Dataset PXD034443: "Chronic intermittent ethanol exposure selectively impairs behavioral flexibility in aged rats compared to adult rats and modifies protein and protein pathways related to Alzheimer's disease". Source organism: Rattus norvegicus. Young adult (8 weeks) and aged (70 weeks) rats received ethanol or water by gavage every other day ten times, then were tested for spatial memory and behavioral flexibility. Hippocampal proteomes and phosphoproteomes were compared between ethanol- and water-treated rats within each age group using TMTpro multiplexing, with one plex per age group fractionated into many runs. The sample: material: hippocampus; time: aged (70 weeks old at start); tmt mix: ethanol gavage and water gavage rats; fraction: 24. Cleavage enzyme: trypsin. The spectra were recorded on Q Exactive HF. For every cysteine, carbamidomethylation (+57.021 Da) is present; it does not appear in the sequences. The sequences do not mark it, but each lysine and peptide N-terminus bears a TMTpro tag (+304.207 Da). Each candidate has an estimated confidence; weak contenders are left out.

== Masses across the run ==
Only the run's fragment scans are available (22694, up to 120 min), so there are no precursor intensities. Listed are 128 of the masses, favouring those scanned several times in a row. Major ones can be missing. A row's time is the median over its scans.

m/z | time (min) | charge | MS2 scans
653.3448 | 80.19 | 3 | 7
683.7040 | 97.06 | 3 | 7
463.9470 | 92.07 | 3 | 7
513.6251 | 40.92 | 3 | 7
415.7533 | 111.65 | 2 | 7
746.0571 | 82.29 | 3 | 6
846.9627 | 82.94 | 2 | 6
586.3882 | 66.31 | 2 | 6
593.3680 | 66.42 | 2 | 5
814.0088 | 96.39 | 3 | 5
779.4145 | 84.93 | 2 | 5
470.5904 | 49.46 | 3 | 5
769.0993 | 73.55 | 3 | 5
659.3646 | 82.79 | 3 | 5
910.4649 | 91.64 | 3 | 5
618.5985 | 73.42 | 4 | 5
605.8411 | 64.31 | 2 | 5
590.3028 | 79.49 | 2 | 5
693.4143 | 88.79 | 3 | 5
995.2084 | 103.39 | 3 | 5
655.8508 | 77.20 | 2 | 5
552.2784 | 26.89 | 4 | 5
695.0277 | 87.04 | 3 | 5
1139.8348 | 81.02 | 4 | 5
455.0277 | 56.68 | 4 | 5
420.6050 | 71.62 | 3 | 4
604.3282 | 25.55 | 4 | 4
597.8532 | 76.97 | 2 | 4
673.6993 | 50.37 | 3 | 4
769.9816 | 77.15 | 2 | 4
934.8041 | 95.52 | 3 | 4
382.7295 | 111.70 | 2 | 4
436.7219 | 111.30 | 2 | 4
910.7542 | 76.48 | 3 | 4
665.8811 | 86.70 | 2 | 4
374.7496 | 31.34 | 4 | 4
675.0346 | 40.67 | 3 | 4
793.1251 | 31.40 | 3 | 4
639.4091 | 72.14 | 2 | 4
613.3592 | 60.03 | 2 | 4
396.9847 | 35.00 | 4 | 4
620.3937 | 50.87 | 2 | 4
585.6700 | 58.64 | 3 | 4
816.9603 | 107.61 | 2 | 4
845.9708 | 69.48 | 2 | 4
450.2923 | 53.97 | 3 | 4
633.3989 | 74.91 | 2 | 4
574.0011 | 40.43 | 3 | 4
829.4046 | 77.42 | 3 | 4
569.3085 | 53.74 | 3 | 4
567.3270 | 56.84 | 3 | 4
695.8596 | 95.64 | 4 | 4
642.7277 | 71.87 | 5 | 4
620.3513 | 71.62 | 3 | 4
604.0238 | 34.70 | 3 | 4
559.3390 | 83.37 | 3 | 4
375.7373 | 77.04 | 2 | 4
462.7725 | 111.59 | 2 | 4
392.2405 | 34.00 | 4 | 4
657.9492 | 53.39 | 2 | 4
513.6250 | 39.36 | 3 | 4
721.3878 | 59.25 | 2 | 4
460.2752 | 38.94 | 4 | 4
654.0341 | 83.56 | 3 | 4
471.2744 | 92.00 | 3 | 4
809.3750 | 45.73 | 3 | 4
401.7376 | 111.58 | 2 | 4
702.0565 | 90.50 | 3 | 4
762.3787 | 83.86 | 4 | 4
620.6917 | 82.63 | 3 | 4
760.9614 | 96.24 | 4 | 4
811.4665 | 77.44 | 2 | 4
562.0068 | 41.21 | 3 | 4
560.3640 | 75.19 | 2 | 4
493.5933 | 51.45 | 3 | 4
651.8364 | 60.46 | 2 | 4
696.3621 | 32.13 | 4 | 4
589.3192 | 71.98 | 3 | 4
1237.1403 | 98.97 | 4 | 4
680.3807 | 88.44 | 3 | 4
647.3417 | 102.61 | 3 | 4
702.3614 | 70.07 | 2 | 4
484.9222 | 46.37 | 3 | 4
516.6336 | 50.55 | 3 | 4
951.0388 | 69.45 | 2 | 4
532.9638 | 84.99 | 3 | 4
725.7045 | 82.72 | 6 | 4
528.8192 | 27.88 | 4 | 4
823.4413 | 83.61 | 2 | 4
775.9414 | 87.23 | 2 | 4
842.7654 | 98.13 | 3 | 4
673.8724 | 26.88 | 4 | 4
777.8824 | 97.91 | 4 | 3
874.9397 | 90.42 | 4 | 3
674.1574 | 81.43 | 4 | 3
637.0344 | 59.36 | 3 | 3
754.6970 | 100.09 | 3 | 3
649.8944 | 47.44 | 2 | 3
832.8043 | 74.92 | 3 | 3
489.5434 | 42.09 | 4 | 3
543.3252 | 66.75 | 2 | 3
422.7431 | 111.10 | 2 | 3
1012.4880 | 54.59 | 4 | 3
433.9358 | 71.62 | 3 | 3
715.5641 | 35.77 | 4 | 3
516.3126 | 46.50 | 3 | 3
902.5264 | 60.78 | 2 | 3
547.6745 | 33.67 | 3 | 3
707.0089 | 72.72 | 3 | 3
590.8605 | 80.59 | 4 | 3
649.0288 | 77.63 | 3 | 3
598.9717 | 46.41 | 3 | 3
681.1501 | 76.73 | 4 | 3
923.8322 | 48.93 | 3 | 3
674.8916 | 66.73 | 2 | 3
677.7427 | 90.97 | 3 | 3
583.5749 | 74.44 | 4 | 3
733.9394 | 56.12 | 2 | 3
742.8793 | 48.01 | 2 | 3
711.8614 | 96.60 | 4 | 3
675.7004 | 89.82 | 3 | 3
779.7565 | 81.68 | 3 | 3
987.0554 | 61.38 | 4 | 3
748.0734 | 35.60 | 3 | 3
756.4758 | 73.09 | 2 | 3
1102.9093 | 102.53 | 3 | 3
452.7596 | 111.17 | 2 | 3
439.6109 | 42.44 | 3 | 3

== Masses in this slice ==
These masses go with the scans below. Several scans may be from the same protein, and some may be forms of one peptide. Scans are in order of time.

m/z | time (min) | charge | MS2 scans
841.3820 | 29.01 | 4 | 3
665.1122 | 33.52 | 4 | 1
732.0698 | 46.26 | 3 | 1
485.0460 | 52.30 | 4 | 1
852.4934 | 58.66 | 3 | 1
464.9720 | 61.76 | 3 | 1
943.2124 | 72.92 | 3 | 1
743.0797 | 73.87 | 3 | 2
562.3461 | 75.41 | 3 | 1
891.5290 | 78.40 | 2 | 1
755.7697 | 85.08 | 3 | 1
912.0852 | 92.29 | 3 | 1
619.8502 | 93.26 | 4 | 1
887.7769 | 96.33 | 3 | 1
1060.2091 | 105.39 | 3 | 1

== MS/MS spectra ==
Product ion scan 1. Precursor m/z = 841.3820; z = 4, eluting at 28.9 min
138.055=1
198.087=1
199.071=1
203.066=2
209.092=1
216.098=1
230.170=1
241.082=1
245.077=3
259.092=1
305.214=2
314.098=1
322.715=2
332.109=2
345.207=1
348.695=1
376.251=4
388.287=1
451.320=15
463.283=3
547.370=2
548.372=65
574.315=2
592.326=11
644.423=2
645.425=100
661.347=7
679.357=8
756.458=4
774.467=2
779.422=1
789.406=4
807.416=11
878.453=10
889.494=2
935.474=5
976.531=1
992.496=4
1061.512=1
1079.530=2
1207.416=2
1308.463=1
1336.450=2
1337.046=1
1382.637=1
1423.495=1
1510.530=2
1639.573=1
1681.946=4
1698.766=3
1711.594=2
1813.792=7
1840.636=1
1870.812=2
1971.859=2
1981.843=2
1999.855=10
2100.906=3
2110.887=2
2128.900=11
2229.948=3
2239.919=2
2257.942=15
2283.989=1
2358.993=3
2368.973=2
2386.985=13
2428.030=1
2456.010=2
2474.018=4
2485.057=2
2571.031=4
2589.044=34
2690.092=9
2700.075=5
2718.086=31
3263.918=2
Interpretation: ASESQAGGSSSECRDGEEEESDEPPK
Conf.: almost certain, 99%
Source protein: Nuclear pore complex protein Nup50 (Nup50, O08587)
Identified fragments:
* 645.43 = y3
* 548.37 = y2
* 2589.04 = b22
* 2718.09 = b23
* 451.32 = y1
* 2257.94 = b19
* 2386.99 = b20
* 807.42 = b5
* 2128.90 = b18
* 592.33 = b3
* 878.45 = b6
* 1999.86 = b17
* 2690.09 = a23
* 679.36 = b4
* 1813.79 = b15
* 661.35 = b4-H2O
* 935.47 = b7
* 2700.08 = b23-H2O
* 789.41 = b5-H2O
* 2571.03 = b22-H2O
* 992.50 = b8
* 376.25 = b1
* 756.46 = y4-H2O
* 2474.02 = b21
* 2358.99 = a20
* 2229.95 = a19
* 1698.77 = b14
* 463.28 = b2
* 245.08 = DE internal
* 2100.91 = a18
* 2485.06 = y20
* 1079.53 = b9
* 2456.01 = b21-H2O
* 2368.97 = b20-H2O
* 1971.86 = a17
* 2110.89 = b18-H2O
* 574.32 = b3-H2O
* 203.07 = SD internal
* 2239.92 = b19-H2O
* 889.49 = y5
* 774.47 = y4
* 332.11 = ESD internal
* 1870.81 = b16
* 1981.84 = b17-H2O
* 305.21 = whole tag
* 216.10 = SQ internal
* 259.09 = EE internal
* 779.42 = a5
* 314.10 = ESD-H2O internal
* 241.08 = EE-H2O internal
* 976.53 = y6
* 2428.03 = y19
* 198.09 = SQ-H2O internal
* 1382.64 = b12
* 2283.99 = y17
* 1061.51 = b9-H2O

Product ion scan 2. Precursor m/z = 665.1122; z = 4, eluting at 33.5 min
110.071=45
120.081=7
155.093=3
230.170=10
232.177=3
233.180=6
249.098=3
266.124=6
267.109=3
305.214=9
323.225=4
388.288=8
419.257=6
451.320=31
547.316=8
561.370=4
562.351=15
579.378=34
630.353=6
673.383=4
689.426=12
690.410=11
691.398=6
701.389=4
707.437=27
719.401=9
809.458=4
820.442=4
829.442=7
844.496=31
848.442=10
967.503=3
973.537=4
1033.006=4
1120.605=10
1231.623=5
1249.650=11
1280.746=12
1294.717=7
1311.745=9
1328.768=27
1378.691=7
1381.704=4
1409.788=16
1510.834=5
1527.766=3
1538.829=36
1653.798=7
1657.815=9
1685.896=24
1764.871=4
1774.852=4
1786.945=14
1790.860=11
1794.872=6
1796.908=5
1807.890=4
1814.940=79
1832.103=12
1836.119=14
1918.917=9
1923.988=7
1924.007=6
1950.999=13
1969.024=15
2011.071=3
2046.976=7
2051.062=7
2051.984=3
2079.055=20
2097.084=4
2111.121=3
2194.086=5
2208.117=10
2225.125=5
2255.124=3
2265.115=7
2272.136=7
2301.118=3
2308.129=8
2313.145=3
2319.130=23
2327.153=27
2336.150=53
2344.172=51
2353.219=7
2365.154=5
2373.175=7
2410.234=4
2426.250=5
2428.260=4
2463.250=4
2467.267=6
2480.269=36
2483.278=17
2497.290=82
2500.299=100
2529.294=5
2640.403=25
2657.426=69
Interpretation: none found

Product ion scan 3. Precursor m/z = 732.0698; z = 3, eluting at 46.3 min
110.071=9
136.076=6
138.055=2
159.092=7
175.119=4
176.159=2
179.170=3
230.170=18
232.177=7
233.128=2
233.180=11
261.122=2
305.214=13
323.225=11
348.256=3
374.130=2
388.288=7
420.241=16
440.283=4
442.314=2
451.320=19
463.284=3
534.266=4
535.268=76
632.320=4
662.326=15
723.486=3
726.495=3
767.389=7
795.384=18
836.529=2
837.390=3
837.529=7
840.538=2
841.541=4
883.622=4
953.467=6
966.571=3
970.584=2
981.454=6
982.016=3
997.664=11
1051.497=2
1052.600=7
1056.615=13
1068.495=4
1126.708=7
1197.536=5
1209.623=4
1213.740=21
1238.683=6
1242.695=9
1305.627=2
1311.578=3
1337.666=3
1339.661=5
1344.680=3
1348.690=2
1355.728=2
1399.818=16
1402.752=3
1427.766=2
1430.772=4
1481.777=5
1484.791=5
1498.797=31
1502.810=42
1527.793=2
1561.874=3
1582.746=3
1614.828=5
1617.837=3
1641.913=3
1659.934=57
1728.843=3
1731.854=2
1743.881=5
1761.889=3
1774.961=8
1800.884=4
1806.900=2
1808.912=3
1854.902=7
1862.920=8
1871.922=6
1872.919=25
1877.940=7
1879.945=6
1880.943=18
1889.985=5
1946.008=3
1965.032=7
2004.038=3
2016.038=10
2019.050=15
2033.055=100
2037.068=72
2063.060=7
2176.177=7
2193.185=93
Interpretation: DDPYWSENKK
Conf.: almost certain, 99%
Source protein: SAFB-like transcription modulator (Sltm, A0A0G2K904)
Identified fragments:
* 535.27 = b2
* 1659.93 = y8
* 1213.74 = y5
* 451.32 = y1
* 795.38 = b4
* 420.24 = b1
* 1399.82 = y6
* 305.21 = whole tag
* 997.66 = y3
* 1774.96 = y9
* 767.39 = a4
* 159.09 = immonium W
* 1126.71 = y4
* 953.47 = a5
* 981.45 = b5
* 136.08 = immonium Y
* 1743.88 = b9
* 1197.54 = b7
* 1068.50 = b6
* 632.32 = b3
* 883.62 = y2
* 1641.91 = y8-H2O
* 1311.58 = b8
* 442.31 = y2^2

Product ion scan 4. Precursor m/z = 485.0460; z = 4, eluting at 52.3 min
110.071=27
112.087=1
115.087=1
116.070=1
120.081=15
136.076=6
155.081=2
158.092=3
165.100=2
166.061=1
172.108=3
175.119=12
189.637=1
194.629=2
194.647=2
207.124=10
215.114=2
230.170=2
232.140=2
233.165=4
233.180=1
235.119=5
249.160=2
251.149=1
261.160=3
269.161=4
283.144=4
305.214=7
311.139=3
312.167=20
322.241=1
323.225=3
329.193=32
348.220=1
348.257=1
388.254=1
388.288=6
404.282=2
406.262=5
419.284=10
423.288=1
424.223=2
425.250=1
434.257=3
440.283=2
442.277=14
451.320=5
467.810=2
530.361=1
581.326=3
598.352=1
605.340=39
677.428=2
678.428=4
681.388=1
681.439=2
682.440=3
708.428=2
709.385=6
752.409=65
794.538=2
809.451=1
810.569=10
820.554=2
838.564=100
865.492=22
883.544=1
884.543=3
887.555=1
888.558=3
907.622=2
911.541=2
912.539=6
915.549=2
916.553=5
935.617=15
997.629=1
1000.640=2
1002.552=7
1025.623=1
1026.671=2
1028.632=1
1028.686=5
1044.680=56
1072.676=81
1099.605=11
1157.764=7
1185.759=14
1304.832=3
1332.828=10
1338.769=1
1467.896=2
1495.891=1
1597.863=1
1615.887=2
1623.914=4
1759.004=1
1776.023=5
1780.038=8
Interpretation: TKPHLFYIPGR
Conf.: almost certain, 99%
Source protein: Pinin (Pnn, D3ZAY8)
Identified fragments:
* 838.56 = b2
* 1072.68 = b4
* 752.41 = y6
* 1044.68 = a4
* 605.34 = y5
* 329.19 = y3
* 110.07 = immonium H
* 865.49 = y7
* 312.17 = y3-NH3
* 120.08 = immonium F
* 935.62 = b3
* 1185.76 = b5
* 442.28 = y4
* 175.12 = y1
* 1099.61 = y9
* 207.12 = PH-CO internal
* 1332.83 = b6
* 810.57 = a2
* 305.21 = whole tag
* 1157.76 = a5
* 1002.55 = y8
* 136.08 = immonium Y
* 235.12 = PH internal
* 406.26 = b1
* 233.17 = LF-CO internal
* 283.14 = FY-CO internal
* 1304.83 = a6
* 311.14 = FY internal
* 261.16 = LF internal
* 158.09 = y1-NH3
* 1467.90 = a7
* 820.55 = b2-H2O
* 155.08 = PG internal
* 907.62 = a3
* 424.22 = LFY internal
* 215.11 = y2-NH3
* 232.14 = y2
* 165.10 = y3^2
* 112.09 = immonium R-NH3
* 425.25 = y4-NH3
* 530.36 = KP internal
* 1495.89 = b7
* 251.15 = HL internal

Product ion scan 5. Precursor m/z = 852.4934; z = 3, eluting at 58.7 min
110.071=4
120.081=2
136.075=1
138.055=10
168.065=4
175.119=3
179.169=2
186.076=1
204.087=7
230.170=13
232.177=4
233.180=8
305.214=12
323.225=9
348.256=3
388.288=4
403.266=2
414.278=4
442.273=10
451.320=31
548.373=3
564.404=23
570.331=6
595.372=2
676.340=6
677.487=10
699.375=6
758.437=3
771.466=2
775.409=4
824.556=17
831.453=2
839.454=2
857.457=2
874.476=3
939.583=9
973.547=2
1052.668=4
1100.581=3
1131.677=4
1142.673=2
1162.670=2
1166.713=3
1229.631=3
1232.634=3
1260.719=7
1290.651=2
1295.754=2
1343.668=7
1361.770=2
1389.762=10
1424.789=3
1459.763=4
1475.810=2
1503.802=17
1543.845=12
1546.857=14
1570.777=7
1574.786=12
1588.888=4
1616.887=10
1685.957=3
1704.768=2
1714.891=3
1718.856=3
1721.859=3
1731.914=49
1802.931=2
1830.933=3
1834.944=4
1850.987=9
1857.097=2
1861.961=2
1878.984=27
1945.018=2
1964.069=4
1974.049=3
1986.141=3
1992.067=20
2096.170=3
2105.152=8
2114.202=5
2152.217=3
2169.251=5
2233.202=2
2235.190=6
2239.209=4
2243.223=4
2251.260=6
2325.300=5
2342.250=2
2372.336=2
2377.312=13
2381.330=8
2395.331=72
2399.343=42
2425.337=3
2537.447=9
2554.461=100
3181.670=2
Interpretation: HQEKEENLDFIIK
Conf.: almost certain, 99%
Source protein: Zinc-regulated GTPase metalloprotein activator 1 (Zng1, Q99MB4)
Identified fragments:
* 1731.91 = b9
* 451.32 = y1
* 1878.98 = b10
* 564.40 = y2
* 1992.07 = b11
* 1503.80 = b7
* 824.56 = y4
* 305.21 = whole tag
* 442.27 = b1
* 1389.76 = b6
* 1616.89 = b8
* 677.49 = y3
* 939.58 = y5
* 1850.99 = a10
* 2105.15 = b12
* 1260.72 = b5
* 699.38 = b3
* 570.33 = b2
* 2114.20 = y12
* 1131.68 = b4
* 1588.89 = a8
* 110.07 = immonium H
* 414.28 = a1
* 1964.07 = a11
* 1052.67 = y6
* 1166.71 = y7
* 2096.17 = y12-H2O
* 1714.89 = b9-NH3
* 1986.14 = y11
* 1424.79 = y9
* 1974.05 = b11-H2O
* 1295.75 = y8
* 1475.81 = a7
* 1361.77 = a6
* 120.08 = immonium F
* 1857.10 = y10
* 1861.96 = b10-NH3
* 857.46 = b9-H2O^2

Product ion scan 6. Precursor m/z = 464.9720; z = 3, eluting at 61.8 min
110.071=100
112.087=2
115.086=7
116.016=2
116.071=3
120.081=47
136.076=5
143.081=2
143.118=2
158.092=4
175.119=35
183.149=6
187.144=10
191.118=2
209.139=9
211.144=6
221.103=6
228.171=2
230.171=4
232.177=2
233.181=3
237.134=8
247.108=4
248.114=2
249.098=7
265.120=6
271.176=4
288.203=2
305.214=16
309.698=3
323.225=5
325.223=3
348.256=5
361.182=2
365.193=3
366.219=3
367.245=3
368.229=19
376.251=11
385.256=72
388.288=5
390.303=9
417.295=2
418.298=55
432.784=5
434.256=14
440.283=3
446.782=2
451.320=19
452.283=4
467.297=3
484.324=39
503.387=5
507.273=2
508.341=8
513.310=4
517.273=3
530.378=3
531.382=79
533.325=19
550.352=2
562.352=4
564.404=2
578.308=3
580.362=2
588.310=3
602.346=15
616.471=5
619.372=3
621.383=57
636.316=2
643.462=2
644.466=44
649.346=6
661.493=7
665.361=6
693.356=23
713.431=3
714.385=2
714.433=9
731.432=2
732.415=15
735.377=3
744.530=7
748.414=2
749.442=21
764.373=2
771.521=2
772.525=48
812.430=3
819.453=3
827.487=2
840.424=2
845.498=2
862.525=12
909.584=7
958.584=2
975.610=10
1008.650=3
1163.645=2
Interpretation: LLLQHVPLR
Conf.: almost certain, 99%
Source protein: Testis expressed gene 10 (Predicted) (Tex10, A6KJF4)
Identified fragments:
* 110.07 = immonium H
* 531.38 = b2
* 385.26 = y3
* 621.38 = y5
* 418.30 = b1
* 772.53 = b4
* 644.47 = b3
* 484.32 = y4
* 175.12 = y1
* 749.44 = y6
* 368.23 = y3-NH3
* 305.21 = whole tag
* 732.42 = y6-NH3
* 862.53 = y7
* 975.61 = y8
* 390.30 = a1
* 209.14 = HV-CO internal
* 237.13 = HV internal
* 909.58 = b5
* 744.53 = a4
* 183.15 = PL-CO internal
* 211.14 = PL internal
* 503.39 = a2
* 616.47 = a3
* 158.09 = y1-NH3
* 271.18 = y2-NH3
* 367.25 = y3-H2O
* 467.30 = y4-NH3
* 1008.65 = b6
* 365.19 = QHV internal
* 446.78 = b5-NH3^2
* 958.58 = y8-NH3
* 288.20 = y2
* 112.09 = immonium R-NH3
* 845.50 = y7-NH3

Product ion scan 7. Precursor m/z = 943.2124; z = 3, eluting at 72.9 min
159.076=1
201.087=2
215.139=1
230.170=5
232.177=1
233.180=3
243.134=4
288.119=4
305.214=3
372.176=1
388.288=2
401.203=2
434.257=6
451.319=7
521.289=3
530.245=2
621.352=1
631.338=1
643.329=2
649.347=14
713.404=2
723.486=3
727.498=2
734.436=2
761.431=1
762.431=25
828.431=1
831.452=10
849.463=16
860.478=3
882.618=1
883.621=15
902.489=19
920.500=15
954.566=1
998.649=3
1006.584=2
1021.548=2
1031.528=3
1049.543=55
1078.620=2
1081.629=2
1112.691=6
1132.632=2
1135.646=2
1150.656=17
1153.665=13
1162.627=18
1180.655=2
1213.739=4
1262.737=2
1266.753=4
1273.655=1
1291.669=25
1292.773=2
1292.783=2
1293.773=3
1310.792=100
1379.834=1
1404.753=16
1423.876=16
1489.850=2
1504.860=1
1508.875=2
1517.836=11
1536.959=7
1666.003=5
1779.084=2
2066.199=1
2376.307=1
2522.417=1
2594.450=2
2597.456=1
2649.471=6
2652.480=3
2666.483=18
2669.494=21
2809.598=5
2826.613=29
Interpretation: ESQISAEIELLPTNDKK
Conf.: almost certain, 99%
Source protein: AP-2 complex subunit mu (Ap2m1, P84092)
Identified fragments:
* 1310.79 = y6
* 1049.54 = b7
* 1291.67 = b9
* 762.43 = b4
* 902.49 = b6-H2O
* 1162.63 = b8
* 1423.88 = y7
* 849.46 = b5
* 1404.75 = b10
* 920.50 = b6
* 883.62 = y2
* 649.35 = b3
* 1517.84 = b11
* 831.45 = b5-H2O
* 1536.96 = y8
* 451.32 = y1
* 434.26 = b1
* 1112.69 = y4
* 1666.00 = y9
* 1213.74 = y5
* 288.12 = SAE internal
* 243.13 = EI internal
* 305.21 = whole tag
* 521.29 = b2
* 860.48 = PTNDK internal
* 998.65 = y3
* 1031.53 = b7-H2O
* 1293.77 = y6-NH3
* 734.44 = a4
* 1180.66 = b16-NH3^2
* 1021.55 = a7
* 201.09 = AE internal
* 1779.08 = y10
* 1292.78 = y6-H2O
* 1081.63 = y14-NH3^2
* 401.20 = ISAE internal
* 1489.85 = a11
* 215.14 = EI-CO internal
* 1273.66 = b9-H2O
* 372.18 = EIE internal
* 159.08 = SA internal
* 631.34 = b3-H2O
* 954.57 = y11^2
* 2066.20 = y13
* 621.35 = a3

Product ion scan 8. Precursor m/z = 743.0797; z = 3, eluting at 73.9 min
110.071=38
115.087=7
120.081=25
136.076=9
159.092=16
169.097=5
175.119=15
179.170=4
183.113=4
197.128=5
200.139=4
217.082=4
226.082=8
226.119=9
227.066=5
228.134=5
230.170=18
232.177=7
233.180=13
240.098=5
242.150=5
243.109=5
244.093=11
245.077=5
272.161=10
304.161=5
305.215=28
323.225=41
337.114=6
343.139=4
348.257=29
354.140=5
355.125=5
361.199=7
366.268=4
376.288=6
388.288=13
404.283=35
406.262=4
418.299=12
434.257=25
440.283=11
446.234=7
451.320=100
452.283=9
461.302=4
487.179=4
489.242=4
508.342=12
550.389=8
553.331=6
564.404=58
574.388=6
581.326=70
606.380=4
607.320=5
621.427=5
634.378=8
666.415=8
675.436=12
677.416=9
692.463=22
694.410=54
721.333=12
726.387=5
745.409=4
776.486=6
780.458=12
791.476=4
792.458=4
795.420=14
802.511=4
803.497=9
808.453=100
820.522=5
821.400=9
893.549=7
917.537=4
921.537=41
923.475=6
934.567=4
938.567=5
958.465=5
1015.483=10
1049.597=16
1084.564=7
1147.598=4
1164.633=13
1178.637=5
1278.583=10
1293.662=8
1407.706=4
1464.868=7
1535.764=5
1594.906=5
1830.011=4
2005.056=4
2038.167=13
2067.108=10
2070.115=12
Interpretation: EFLNLQDENQQLK
Conf.: almost certain, 99%
Source protein: RUN and FYVE domain containing 2 (Rufy2, A0A0G2K4D6)
Identified fragments:
* 808.45 = b4
* 451.32 = y1
* 581.33 = b2
* 564.40 = y2
* 694.41 = b3
* 921.54 = b5
* 305.22 = whole tag
* 434.26 = b1
* 120.08 = immonium F
* 692.46 = y3
* 1049.60 = b6
* 1164.63 = b7
* 675.44 = y3-NH3
* 780.46 = a4
* 244.09 = QD internal
* 803.50 = y4-NH3
* 1293.66 = b8
* 666.42 = a3
* 553.33 = a2
* 1178.64 = y7
* 820.52 = y4
* 242.15 = LQ internal
* 228.13 = LN internal
* 1535.76 = b10
* 227.07 = DE-H2O internal
* 243.11 = NQ internal
* 245.08 = DE internal
* 217.08 = DE-CO internal
* 1147.60 = b7-NH3
* 200.14 = LN-CO internal
* 1407.71 = b9
* 406.26 = a1
* 934.57 = y5
* 487.18 = QDEN internal
* 802.51 = y4-H2O
* 917.54 = y5-NH3

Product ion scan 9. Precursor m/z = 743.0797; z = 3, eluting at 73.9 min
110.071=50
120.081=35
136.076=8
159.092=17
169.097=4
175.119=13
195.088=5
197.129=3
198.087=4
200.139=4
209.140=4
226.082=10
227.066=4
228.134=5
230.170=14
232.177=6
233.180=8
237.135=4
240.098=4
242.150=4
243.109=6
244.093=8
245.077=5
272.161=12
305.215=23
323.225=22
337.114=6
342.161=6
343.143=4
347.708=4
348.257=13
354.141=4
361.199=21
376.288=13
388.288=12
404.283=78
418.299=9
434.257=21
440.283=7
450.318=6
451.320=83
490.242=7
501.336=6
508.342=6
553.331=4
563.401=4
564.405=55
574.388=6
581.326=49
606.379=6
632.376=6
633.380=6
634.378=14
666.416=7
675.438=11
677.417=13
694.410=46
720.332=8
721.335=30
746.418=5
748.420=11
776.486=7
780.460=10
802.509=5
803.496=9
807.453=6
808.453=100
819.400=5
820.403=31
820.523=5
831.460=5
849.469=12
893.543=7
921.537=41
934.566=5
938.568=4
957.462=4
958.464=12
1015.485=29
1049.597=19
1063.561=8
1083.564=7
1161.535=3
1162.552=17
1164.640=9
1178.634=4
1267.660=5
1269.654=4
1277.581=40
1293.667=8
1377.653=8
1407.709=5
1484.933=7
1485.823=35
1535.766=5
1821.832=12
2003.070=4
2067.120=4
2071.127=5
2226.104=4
Same precursor as scan 8 and at about the same time. Recurring here: that scan's b8, b9, b10, y1, y2, y4, y5 and y7.
Interpretation: EFLNLQDENQQLK
Conf.: almost certain, 99%
Source protein: RUN and FYVE domain containing 2 (Rufy2, A0A0G2K4D6)
Identified fragments:
* 808.45 = b4
* 451.32 = y1
* 564.41 = y2
* 581.33 = b2
* 694.41 = b3
* 921.54 = b5
* 120.08 = immonium F
* 305.22 = whole tag
* 434.26 = b1
* 1049.60 = b6
* 675.44 = y3-NH3
* 780.46 = a4
* 803.50 = y4-NH3
* 1293.67 = b8
* 893.54 = a5
* 666.42 = a3
* 802.51 = y4-H2O
* 1535.77 = b10
* 820.52 = y4
* 1407.71 = b9
* 934.57 = y5
* 553.33 = a2
* 1178.63 = y7

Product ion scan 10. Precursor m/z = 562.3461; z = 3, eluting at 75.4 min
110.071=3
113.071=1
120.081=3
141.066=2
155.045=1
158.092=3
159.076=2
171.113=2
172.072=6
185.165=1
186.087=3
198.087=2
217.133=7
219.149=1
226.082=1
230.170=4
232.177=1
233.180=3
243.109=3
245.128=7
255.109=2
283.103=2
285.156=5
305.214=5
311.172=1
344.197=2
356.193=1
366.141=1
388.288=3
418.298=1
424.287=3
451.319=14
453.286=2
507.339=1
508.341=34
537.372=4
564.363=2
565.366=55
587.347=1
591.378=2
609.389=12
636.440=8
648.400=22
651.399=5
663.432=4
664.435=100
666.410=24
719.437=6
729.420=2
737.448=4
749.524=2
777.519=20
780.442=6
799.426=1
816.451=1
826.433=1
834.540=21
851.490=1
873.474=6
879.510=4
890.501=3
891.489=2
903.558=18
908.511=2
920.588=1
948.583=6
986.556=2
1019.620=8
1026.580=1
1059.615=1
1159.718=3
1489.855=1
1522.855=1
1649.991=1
Interpretation: FLVIGNAGTGK
Conf.: almost certain, 99%
Source protein: Ras-related protein Rab-4A (Rab4a, P05714)
Identified fragments:
* 664.44 = b3
* 565.37 = b2
* 508.34 = y2
* 666.41 = y4
* 648.40 = y4-H2O
* 834.54 = b5
* 777.52 = b4
* 451.32 = y1
* 609.39 = y3
* 1019.62 = b7
* 636.44 = a3
* 719.44 = y5-H2O
* 172.07 = GN internal
* 948.58 = b6
* 305.21 = whole tag
* 285.16 = IGN internal
* 737.45 = y5
* 537.37 = a2
* 243.11 = GNA internal
* 158.09 = NA-CO internal
* 424.29 = a1
* 120.08 = immonium F
* 186.09 = NA internal
* 890.50 = y7-H2O
* 591.38 = y3-H2O
* 159.08 = GT internal
* 171.11 = IG internal
* 891.49 = y7-NH3
* 141.07 = GT-H2O internal
* 749.52 = a4
* 908.51 = y7
* 920.59 = a6
* 356.19 = IGNA internal
* 1059.62 = b8-NH3
* 851.49 = y6

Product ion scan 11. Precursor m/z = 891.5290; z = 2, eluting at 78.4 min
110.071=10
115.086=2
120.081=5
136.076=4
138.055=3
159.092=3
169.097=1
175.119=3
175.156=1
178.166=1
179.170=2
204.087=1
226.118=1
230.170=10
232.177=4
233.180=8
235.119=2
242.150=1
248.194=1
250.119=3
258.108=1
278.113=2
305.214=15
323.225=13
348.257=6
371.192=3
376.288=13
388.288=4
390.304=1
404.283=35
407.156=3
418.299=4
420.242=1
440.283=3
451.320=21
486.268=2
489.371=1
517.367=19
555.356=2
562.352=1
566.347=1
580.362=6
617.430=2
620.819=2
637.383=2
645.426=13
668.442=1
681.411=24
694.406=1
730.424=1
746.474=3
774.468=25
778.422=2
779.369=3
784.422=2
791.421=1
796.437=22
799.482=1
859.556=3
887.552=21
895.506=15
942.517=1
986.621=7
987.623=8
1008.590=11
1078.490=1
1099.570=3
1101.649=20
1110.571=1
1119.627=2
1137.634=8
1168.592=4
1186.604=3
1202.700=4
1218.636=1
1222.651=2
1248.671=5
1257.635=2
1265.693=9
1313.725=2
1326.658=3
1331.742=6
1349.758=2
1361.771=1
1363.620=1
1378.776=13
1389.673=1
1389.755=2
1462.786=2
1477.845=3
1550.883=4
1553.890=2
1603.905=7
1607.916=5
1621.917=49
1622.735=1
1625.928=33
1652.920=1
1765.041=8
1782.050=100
Interpretation: VIQELVDTEK
Conf.: almost certain, 99%
Source protein: TIAM Rac1 associated GEF 2 (Tiam2, D3ZMS5)
Identified fragments:
* 1782.05 = p
* 404.28 = b1
* 774.47 = b4
* 681.41 = y3
* 796.44 = y4
* 887.55 = b5
* 451.32 = y1
* 1101.65 = b7
* 517.37 = b2
* 305.21 = whole tag
* 895.51 = y5
* 1378.78 = y9
* 645.43 = b3
* 376.29 = a1
* 1008.59 = y6
* 1265.69 = y8
* 987.62 = b6 M+1
* 1137.63 = y7
* 986.62 = b6
* 580.36 = y2
* 1331.74 = b9
* 1248.67 = y8-NH3
* 1202.70 = b8
* 746.47 = a4
* 859.56 = a5
* 371.19 = IQE internal
* 1313.73 = b9-H2O
* 778.42 = y4-H2O
* 1119.63 = y7-H2O
* 617.43 = a3
* 562.35 = y2-H2O
* 489.37 = a2
* 242.15 = IQ internal
* 258.11 = QE internal

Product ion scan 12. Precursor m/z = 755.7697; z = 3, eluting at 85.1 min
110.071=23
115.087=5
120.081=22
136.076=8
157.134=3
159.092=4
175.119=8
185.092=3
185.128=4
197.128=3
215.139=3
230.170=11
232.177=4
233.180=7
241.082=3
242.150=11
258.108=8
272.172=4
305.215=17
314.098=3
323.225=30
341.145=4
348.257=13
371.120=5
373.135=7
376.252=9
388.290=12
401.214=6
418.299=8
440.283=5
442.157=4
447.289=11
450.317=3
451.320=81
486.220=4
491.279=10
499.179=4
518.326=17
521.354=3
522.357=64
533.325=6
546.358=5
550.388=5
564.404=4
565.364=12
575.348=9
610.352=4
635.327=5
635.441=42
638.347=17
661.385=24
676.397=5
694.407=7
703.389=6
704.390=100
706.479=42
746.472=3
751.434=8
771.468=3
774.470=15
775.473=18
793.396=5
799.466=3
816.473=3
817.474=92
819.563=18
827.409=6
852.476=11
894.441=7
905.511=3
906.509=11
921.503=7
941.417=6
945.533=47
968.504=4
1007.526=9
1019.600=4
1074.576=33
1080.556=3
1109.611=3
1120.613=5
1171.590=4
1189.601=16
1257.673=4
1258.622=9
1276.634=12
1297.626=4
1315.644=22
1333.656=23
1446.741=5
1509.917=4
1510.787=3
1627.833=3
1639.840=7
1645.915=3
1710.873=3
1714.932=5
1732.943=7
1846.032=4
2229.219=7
Interpretation: AAAGELQEDSGLLALAK
Conf.: almost certain, 99%
Source protein: EF-hand domain family, member D1 (Efhd1, D4A9T5)
Identified fragments:
* 704.39 = b5
* 817.47 = b6
* 451.32 = y1
* 522.36 = y2
* 945.53 = b7
* 635.44 = y3
* 706.48 = y4
* 1074.58 = b8
* 1333.66 = b11
* 1315.64 = b11-H2O
* 819.56 = y5
* 518.33 = b3
* 305.22 = whole tag
* 1189.60 = b9
* 348.26 = a1
* 1276.63 = b10
* 447.29 = b2
* 242.15 = LQ internal
* 575.35 = b4
* 376.25 = b1
* 1258.62 = b10-H2O
* 258.11 = QE internal
* 373.14 = QED internal
* 676.40 = a5
* 1446.74 = b12
* 1171.59 = b9-H2O
* 185.13 = LA internal
* 486.22 = LQED internal
* 157.13 = LA-CO internal
* 799.47 = b6-H2O
Another precursor seems to contribute: IDQLMIEM(ox)DGTENK, 3+, precursor 754.39. Ions: b2 533.33, y2 565.36, b3 661.39, y3 694.41, b4 774.47, y5 852.48, b5 905.51

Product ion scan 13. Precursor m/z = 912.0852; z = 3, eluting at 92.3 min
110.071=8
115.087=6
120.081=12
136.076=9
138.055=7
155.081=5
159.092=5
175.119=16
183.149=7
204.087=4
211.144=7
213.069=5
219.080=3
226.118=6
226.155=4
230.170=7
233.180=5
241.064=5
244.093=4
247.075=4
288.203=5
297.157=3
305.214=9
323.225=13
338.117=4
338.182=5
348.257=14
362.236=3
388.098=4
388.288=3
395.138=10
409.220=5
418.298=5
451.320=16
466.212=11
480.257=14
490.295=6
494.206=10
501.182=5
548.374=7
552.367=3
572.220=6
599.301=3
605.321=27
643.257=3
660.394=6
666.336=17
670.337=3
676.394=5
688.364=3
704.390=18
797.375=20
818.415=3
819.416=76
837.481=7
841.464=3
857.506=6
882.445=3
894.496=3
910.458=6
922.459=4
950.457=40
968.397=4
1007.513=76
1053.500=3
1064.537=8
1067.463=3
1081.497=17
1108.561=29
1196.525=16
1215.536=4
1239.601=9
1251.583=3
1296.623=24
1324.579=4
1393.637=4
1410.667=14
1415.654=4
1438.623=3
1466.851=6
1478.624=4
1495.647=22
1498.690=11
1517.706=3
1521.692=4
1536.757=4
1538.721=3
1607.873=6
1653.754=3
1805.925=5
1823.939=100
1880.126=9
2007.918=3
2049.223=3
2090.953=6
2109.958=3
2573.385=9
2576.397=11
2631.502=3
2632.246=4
Interpretation: GQDVDMMDQNGMTPLMWAAYR
Conf.: almost certain, 99%
Source protein: Palmitoyltransferase ZDHHC17 (Zdhhc17, E9PTT0)
Identified fragments:
* 819.42 = b5
* 1007.51 = y8
* 950.46 = b6
* 1108.56 = y9
* 605.32 = b3
* 1296.62 = y11
* 1495.65 = b11
* 797.38 = y6
* 704.39 = b4
* 666.34 = y5
* 1081.50 = b7
* 175.12 = y1
* 1196.53 = b8
* 480.26 = y4
* 1410.67 = y12
* 305.21 = whole tag
* 136.08 = immonium Y
* 1239.60 = y10
* 211.14 = PL internal
* 183.15 = PL-CO internal
* 490.30 = b2
* 910.46 = y7
* 409.22 = y3
* 159.09 = immonium W
* 338.18 = y2
* 676.39 = a4
* 247.08 = DM internal
* 1521.69 = y13-NH3
* 244.09 = QD internal
* 1393.64 = y12-NH3
* 1478.62 = b11-NH3
* 1324.58 = b9
* 922.46 = a6
* 1538.72 = y13
* 670.34 = PLMWAA internal
* 1053.50 = a7
* 219.08 = DM-CO internal
* 599.30 = PLMWA internal
* 362.24 = b1
* 1438.62 = b10
* 1653.75 = y14

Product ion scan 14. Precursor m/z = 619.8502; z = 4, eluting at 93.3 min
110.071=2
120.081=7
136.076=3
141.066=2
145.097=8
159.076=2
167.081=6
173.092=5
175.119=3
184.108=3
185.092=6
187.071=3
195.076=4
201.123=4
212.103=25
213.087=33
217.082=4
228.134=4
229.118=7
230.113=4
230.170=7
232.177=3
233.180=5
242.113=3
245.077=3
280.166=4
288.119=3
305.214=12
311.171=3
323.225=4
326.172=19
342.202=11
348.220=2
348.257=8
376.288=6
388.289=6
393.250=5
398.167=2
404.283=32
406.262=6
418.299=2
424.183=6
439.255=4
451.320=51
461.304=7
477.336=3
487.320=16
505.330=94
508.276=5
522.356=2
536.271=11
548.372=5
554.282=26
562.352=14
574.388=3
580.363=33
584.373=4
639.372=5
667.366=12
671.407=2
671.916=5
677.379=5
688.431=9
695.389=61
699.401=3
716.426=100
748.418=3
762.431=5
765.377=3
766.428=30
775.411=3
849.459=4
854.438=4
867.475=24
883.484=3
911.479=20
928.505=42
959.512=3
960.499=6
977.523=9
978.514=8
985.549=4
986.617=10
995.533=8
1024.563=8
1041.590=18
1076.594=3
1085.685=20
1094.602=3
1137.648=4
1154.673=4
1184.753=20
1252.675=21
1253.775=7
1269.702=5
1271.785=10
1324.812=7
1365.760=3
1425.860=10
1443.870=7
Interpretation: VTPNPDLLDLVQTADEK
Conf.: almost certain, 99%
Source protein: Synaptopodin (Synpo, Q9Z327)
Identified fragments:
* 716.43 = b4
* 505.33 = b2
* 695.39 = y3
* 451.32 = y1
* 928.51 = b6
* 580.36 = y2
* 213.09 = PD internal
* 404.28 = b1
* 766.43 = y4
* 554.28 = PDLLD internal
* 212.10 = PN internal
* 867.48 = y5
* 1252.68 = b9-NH3
* 911.48 = b6-NH3
* 326.17 = PDL internal
* 1041.59 = b7
* 487.32 = b2-H2O
* 562.35 = y2-H2O
* 305.21 = whole tag
* 667.37 = PDLLDL internal
* 342.20 = DLL internal
* 688.43 = a4
* 977.52 = y6-H2O
* 1024.56 = b7-NH3
* 978.51 = y6-NH3
* 145.10 = TA-CO internal
* 995.53 = y6
* 229.12 = DL internal
* 424.18 = PNPD internal
* 185.09 = PD-CO internal
* 376.29 = a1
* 173.09 = TA internal
* 1269.70 = b9
* 677.38 = y3-H2O
* 201.12 = DL-CO internal
* 228.13 = VQ internal
* 1154.67 = b8
* 1137.65 = b8-NH3
* 584.37 = b3-H2O
* 230.11 = QT internal
* 439.26 = PDLL internal
* 217.08 = DE-CO internal
* 849.46 = y5-H2O
* 245.08 = DE internal
* 288.12 = TAD internal
* 184.11 = PN-CO internal
* 699.40 = b4-NH3
* 187.07 = AD internal
* 1365.76 = b10-NH3
* 1076.59 = y7-H2O
* 477.34 = a2
* 1094.60 = y7
* 574.39 = a3
* 748.42 = y4-H2O
* 159.08 = AD-CO internal

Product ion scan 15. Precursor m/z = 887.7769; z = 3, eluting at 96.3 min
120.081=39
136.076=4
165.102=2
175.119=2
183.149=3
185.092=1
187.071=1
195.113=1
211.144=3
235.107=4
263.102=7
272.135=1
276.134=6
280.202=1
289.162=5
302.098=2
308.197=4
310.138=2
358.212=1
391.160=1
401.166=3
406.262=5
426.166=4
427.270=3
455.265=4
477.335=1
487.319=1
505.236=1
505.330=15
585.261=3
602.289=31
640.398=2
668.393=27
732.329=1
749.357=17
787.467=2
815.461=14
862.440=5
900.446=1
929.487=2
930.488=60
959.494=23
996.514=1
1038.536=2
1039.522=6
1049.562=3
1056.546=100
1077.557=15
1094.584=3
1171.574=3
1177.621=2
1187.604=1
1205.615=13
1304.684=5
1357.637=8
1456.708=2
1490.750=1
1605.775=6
Interpretation: TVYFDFQVGEDPPLFPSENR
Conf.: almost certain, 99%
Source protein: Transmembrane emp24 domain-containing protein 7 (Tmed7, D3ZTX0)
Identified fragments:
* 1056.55 = y9
* 930.49 = b5
* 120.08 = immonium F
* 602.29 = y5
* 668.39 = b3
* 959.49 = y8
* 749.36 = y6
* 1077.56 = b6
* 505.33 = b2
* 815.46 = b4
* 1205.62 = b7
* 1357.64 = y12
* 263.10 = FD internal
* 1039.52 = y9-NH3
* 1605.78 = b11
* 276.13 = FQ internal
* 406.26 = b1
* 862.44 = y7
* 1304.68 = b8
* 289.16 = y2
* 426.17 = YFD internal
* 235.11 = FD-CO internal
* 136.08 = immonium Y
* 308.20 = PPL internal
* 455.27 = PPLF internal
* 585.26 = y5-NH3
* 1049.56 = a6
* 183.15 = PL-CO internal
* 211.14 = PL internal
* 1171.57 = y10
* 401.17 = VGED internal
* 1456.71 = y13
* 1177.62 = a7
* 787.47 = a4
* 302.10 = GED internal
* 640.40 = a3
* 175.12 = y1
* 1038.54 = y9-H2O
* 310.14 = DPP internal
* 187.07 = GE internal
* 505.24 = y4
* 487.32 = b2-H2O
* 732.33 = y6-NH3
* 391.16 = DFQ internal
* 185.09 = PS internal
* 358.21 = PLF internal
* 195.11 = PP internal
* 1187.60 = b7-H2O
* 1490.75 = b10
* 477.34 = a2
* 272.14 = y2-NH3

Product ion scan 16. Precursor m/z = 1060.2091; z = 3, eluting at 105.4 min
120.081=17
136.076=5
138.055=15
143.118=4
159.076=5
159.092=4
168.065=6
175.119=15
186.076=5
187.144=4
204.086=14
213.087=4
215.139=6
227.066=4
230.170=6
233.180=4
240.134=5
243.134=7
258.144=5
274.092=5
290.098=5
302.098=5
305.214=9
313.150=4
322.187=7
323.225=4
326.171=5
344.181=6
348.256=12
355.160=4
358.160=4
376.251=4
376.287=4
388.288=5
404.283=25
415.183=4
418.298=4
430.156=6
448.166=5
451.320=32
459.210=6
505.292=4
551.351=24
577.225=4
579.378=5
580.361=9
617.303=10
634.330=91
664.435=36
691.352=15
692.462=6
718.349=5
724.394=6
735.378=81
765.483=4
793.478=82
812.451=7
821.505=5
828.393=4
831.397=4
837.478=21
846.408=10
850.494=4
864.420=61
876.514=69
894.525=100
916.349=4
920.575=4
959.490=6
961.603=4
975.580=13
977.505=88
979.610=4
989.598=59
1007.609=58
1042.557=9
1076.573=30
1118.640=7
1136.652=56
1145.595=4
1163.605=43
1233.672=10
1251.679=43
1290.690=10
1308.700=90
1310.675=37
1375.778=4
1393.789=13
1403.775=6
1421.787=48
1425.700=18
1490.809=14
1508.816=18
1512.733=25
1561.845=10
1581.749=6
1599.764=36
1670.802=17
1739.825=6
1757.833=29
Interpretation: VFLETLEDGISASSDFSVLETPSQFR
Conf.: almost certain, 99%
Source protein: TIAM Rac1 associated GEF 2 (Tiam2, D3ZMS5)
Identified fragments:
* 894.53 = b5
* 634.33 = y5
* 1308.70 = b9
* 977.51 = y8
* 793.48 = b4
* 735.38 = y6
* 876.51 = b5-H2O
* 864.42 = y7
* 989.60 = b6-H2O
* 1007.61 = b6
* 1136.65 = b7
* 1421.79 = b10
* 1251.68 = b8
* 1163.61 = y10
* 1310.68 = y11
* 1599.76 = y14
* 664.44 = b3
* 1076.57 = y9
* 1757.83 = y16
* 1512.73 = y13
* 404.28 = b1
* 551.35 = b2
* 1425.70 = y12
* 1508.82 = b11
* 120.08 = immonium F
* 1670.80 = y15
* 175.12 = y1
* 1490.81 = b11-H2O
* 1393.79 = a10
* 1233.67 = b8-H2O
* 617.30 = y5-NH3
* 846.41 = y7-H2O
* 1290.69 = b9-H2O
* 1561.85 = b12-H2O
* 305.21 = whole tag
* 243.13 = LE internal
* 322.19 = y2
* 1118.64 = b7-H2O
* 1739.83 = y16-H2O
* 215.14 = TL internal
* 1581.75 = y14-H2O
* 344.18 = LET internal
* 959.49 = y8-H2O
* 459.21 = TLED internal
* 1403.78 = b10-H2O
* 302.10 = EDG internal
* 159.08 = SA internal
* 290.10 = SSD internal
* 258.14 = GIS internal
* 326.17 = LET-H2O internal
* 240.13 = GIS-H2O internal
* 718.35 = y6-NH3
* 358.16 = LED internal
* 313.15 = PSQ internal
* 1145.60 = y10-H2O
* 376.29 = a1
* 187.14 = TL-CO internal
* 415.18 = LEDG internal
* 979.61 = a6
* 765.48 = a4

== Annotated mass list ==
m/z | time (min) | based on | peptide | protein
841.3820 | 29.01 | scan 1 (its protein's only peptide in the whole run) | ASESQAGGSSSECRDGEEEESDEPPK | Nup50 (rests on one peptide)
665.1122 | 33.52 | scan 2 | unlabelled | -
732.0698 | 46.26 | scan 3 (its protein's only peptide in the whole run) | DDPYWSENKK | Sltm (rests on one peptide)
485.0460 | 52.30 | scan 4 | TKPHLFYIPGR | Pnn
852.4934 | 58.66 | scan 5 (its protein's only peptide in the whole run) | HQEKEENLDFIIK | Zng1 (rests on one peptide)
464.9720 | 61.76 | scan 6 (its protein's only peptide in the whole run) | LLLQHVPLR | Tex10 (rests on one peptide)
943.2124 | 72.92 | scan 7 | ESQISAEIELLPTNDKK | Ap2m1
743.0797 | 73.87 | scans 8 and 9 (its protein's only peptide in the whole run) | EFLNLQDENQQLK | Rufy2 (rests on one peptide)
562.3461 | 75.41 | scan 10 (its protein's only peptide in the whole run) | FLVIGNAGTGK | Rab4a (rests on one peptide)
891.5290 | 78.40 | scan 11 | VIQELVDTEK | Tiam2
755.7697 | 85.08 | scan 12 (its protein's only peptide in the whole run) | AAAGELQEDSGLLALAK | Efhd1 (rests on one peptide)
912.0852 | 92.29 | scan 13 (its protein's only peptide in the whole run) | GQDVDMMDQNGMTPLMWAAYR | Zdhhc17 (rests on one peptide)
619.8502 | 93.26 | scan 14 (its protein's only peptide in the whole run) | VTPNPDLLDLVQTADEK | Synpo (rests on one peptide)
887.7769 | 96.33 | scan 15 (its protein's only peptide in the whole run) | TVYFDFQVGEDPPLFPSENR | Tmed7 (rests on one peptide)
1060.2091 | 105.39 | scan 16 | VFLETLEDGISASSDFSVLETPSQFR | Tiam2

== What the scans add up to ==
- Scans 11 and 16: 2 peptides of TIAM Rac1 associated GEF 2 (Tiam2, D3ZMS5). These scans cover residues 1122-1131 and 1175-1200 of its 1714 residues.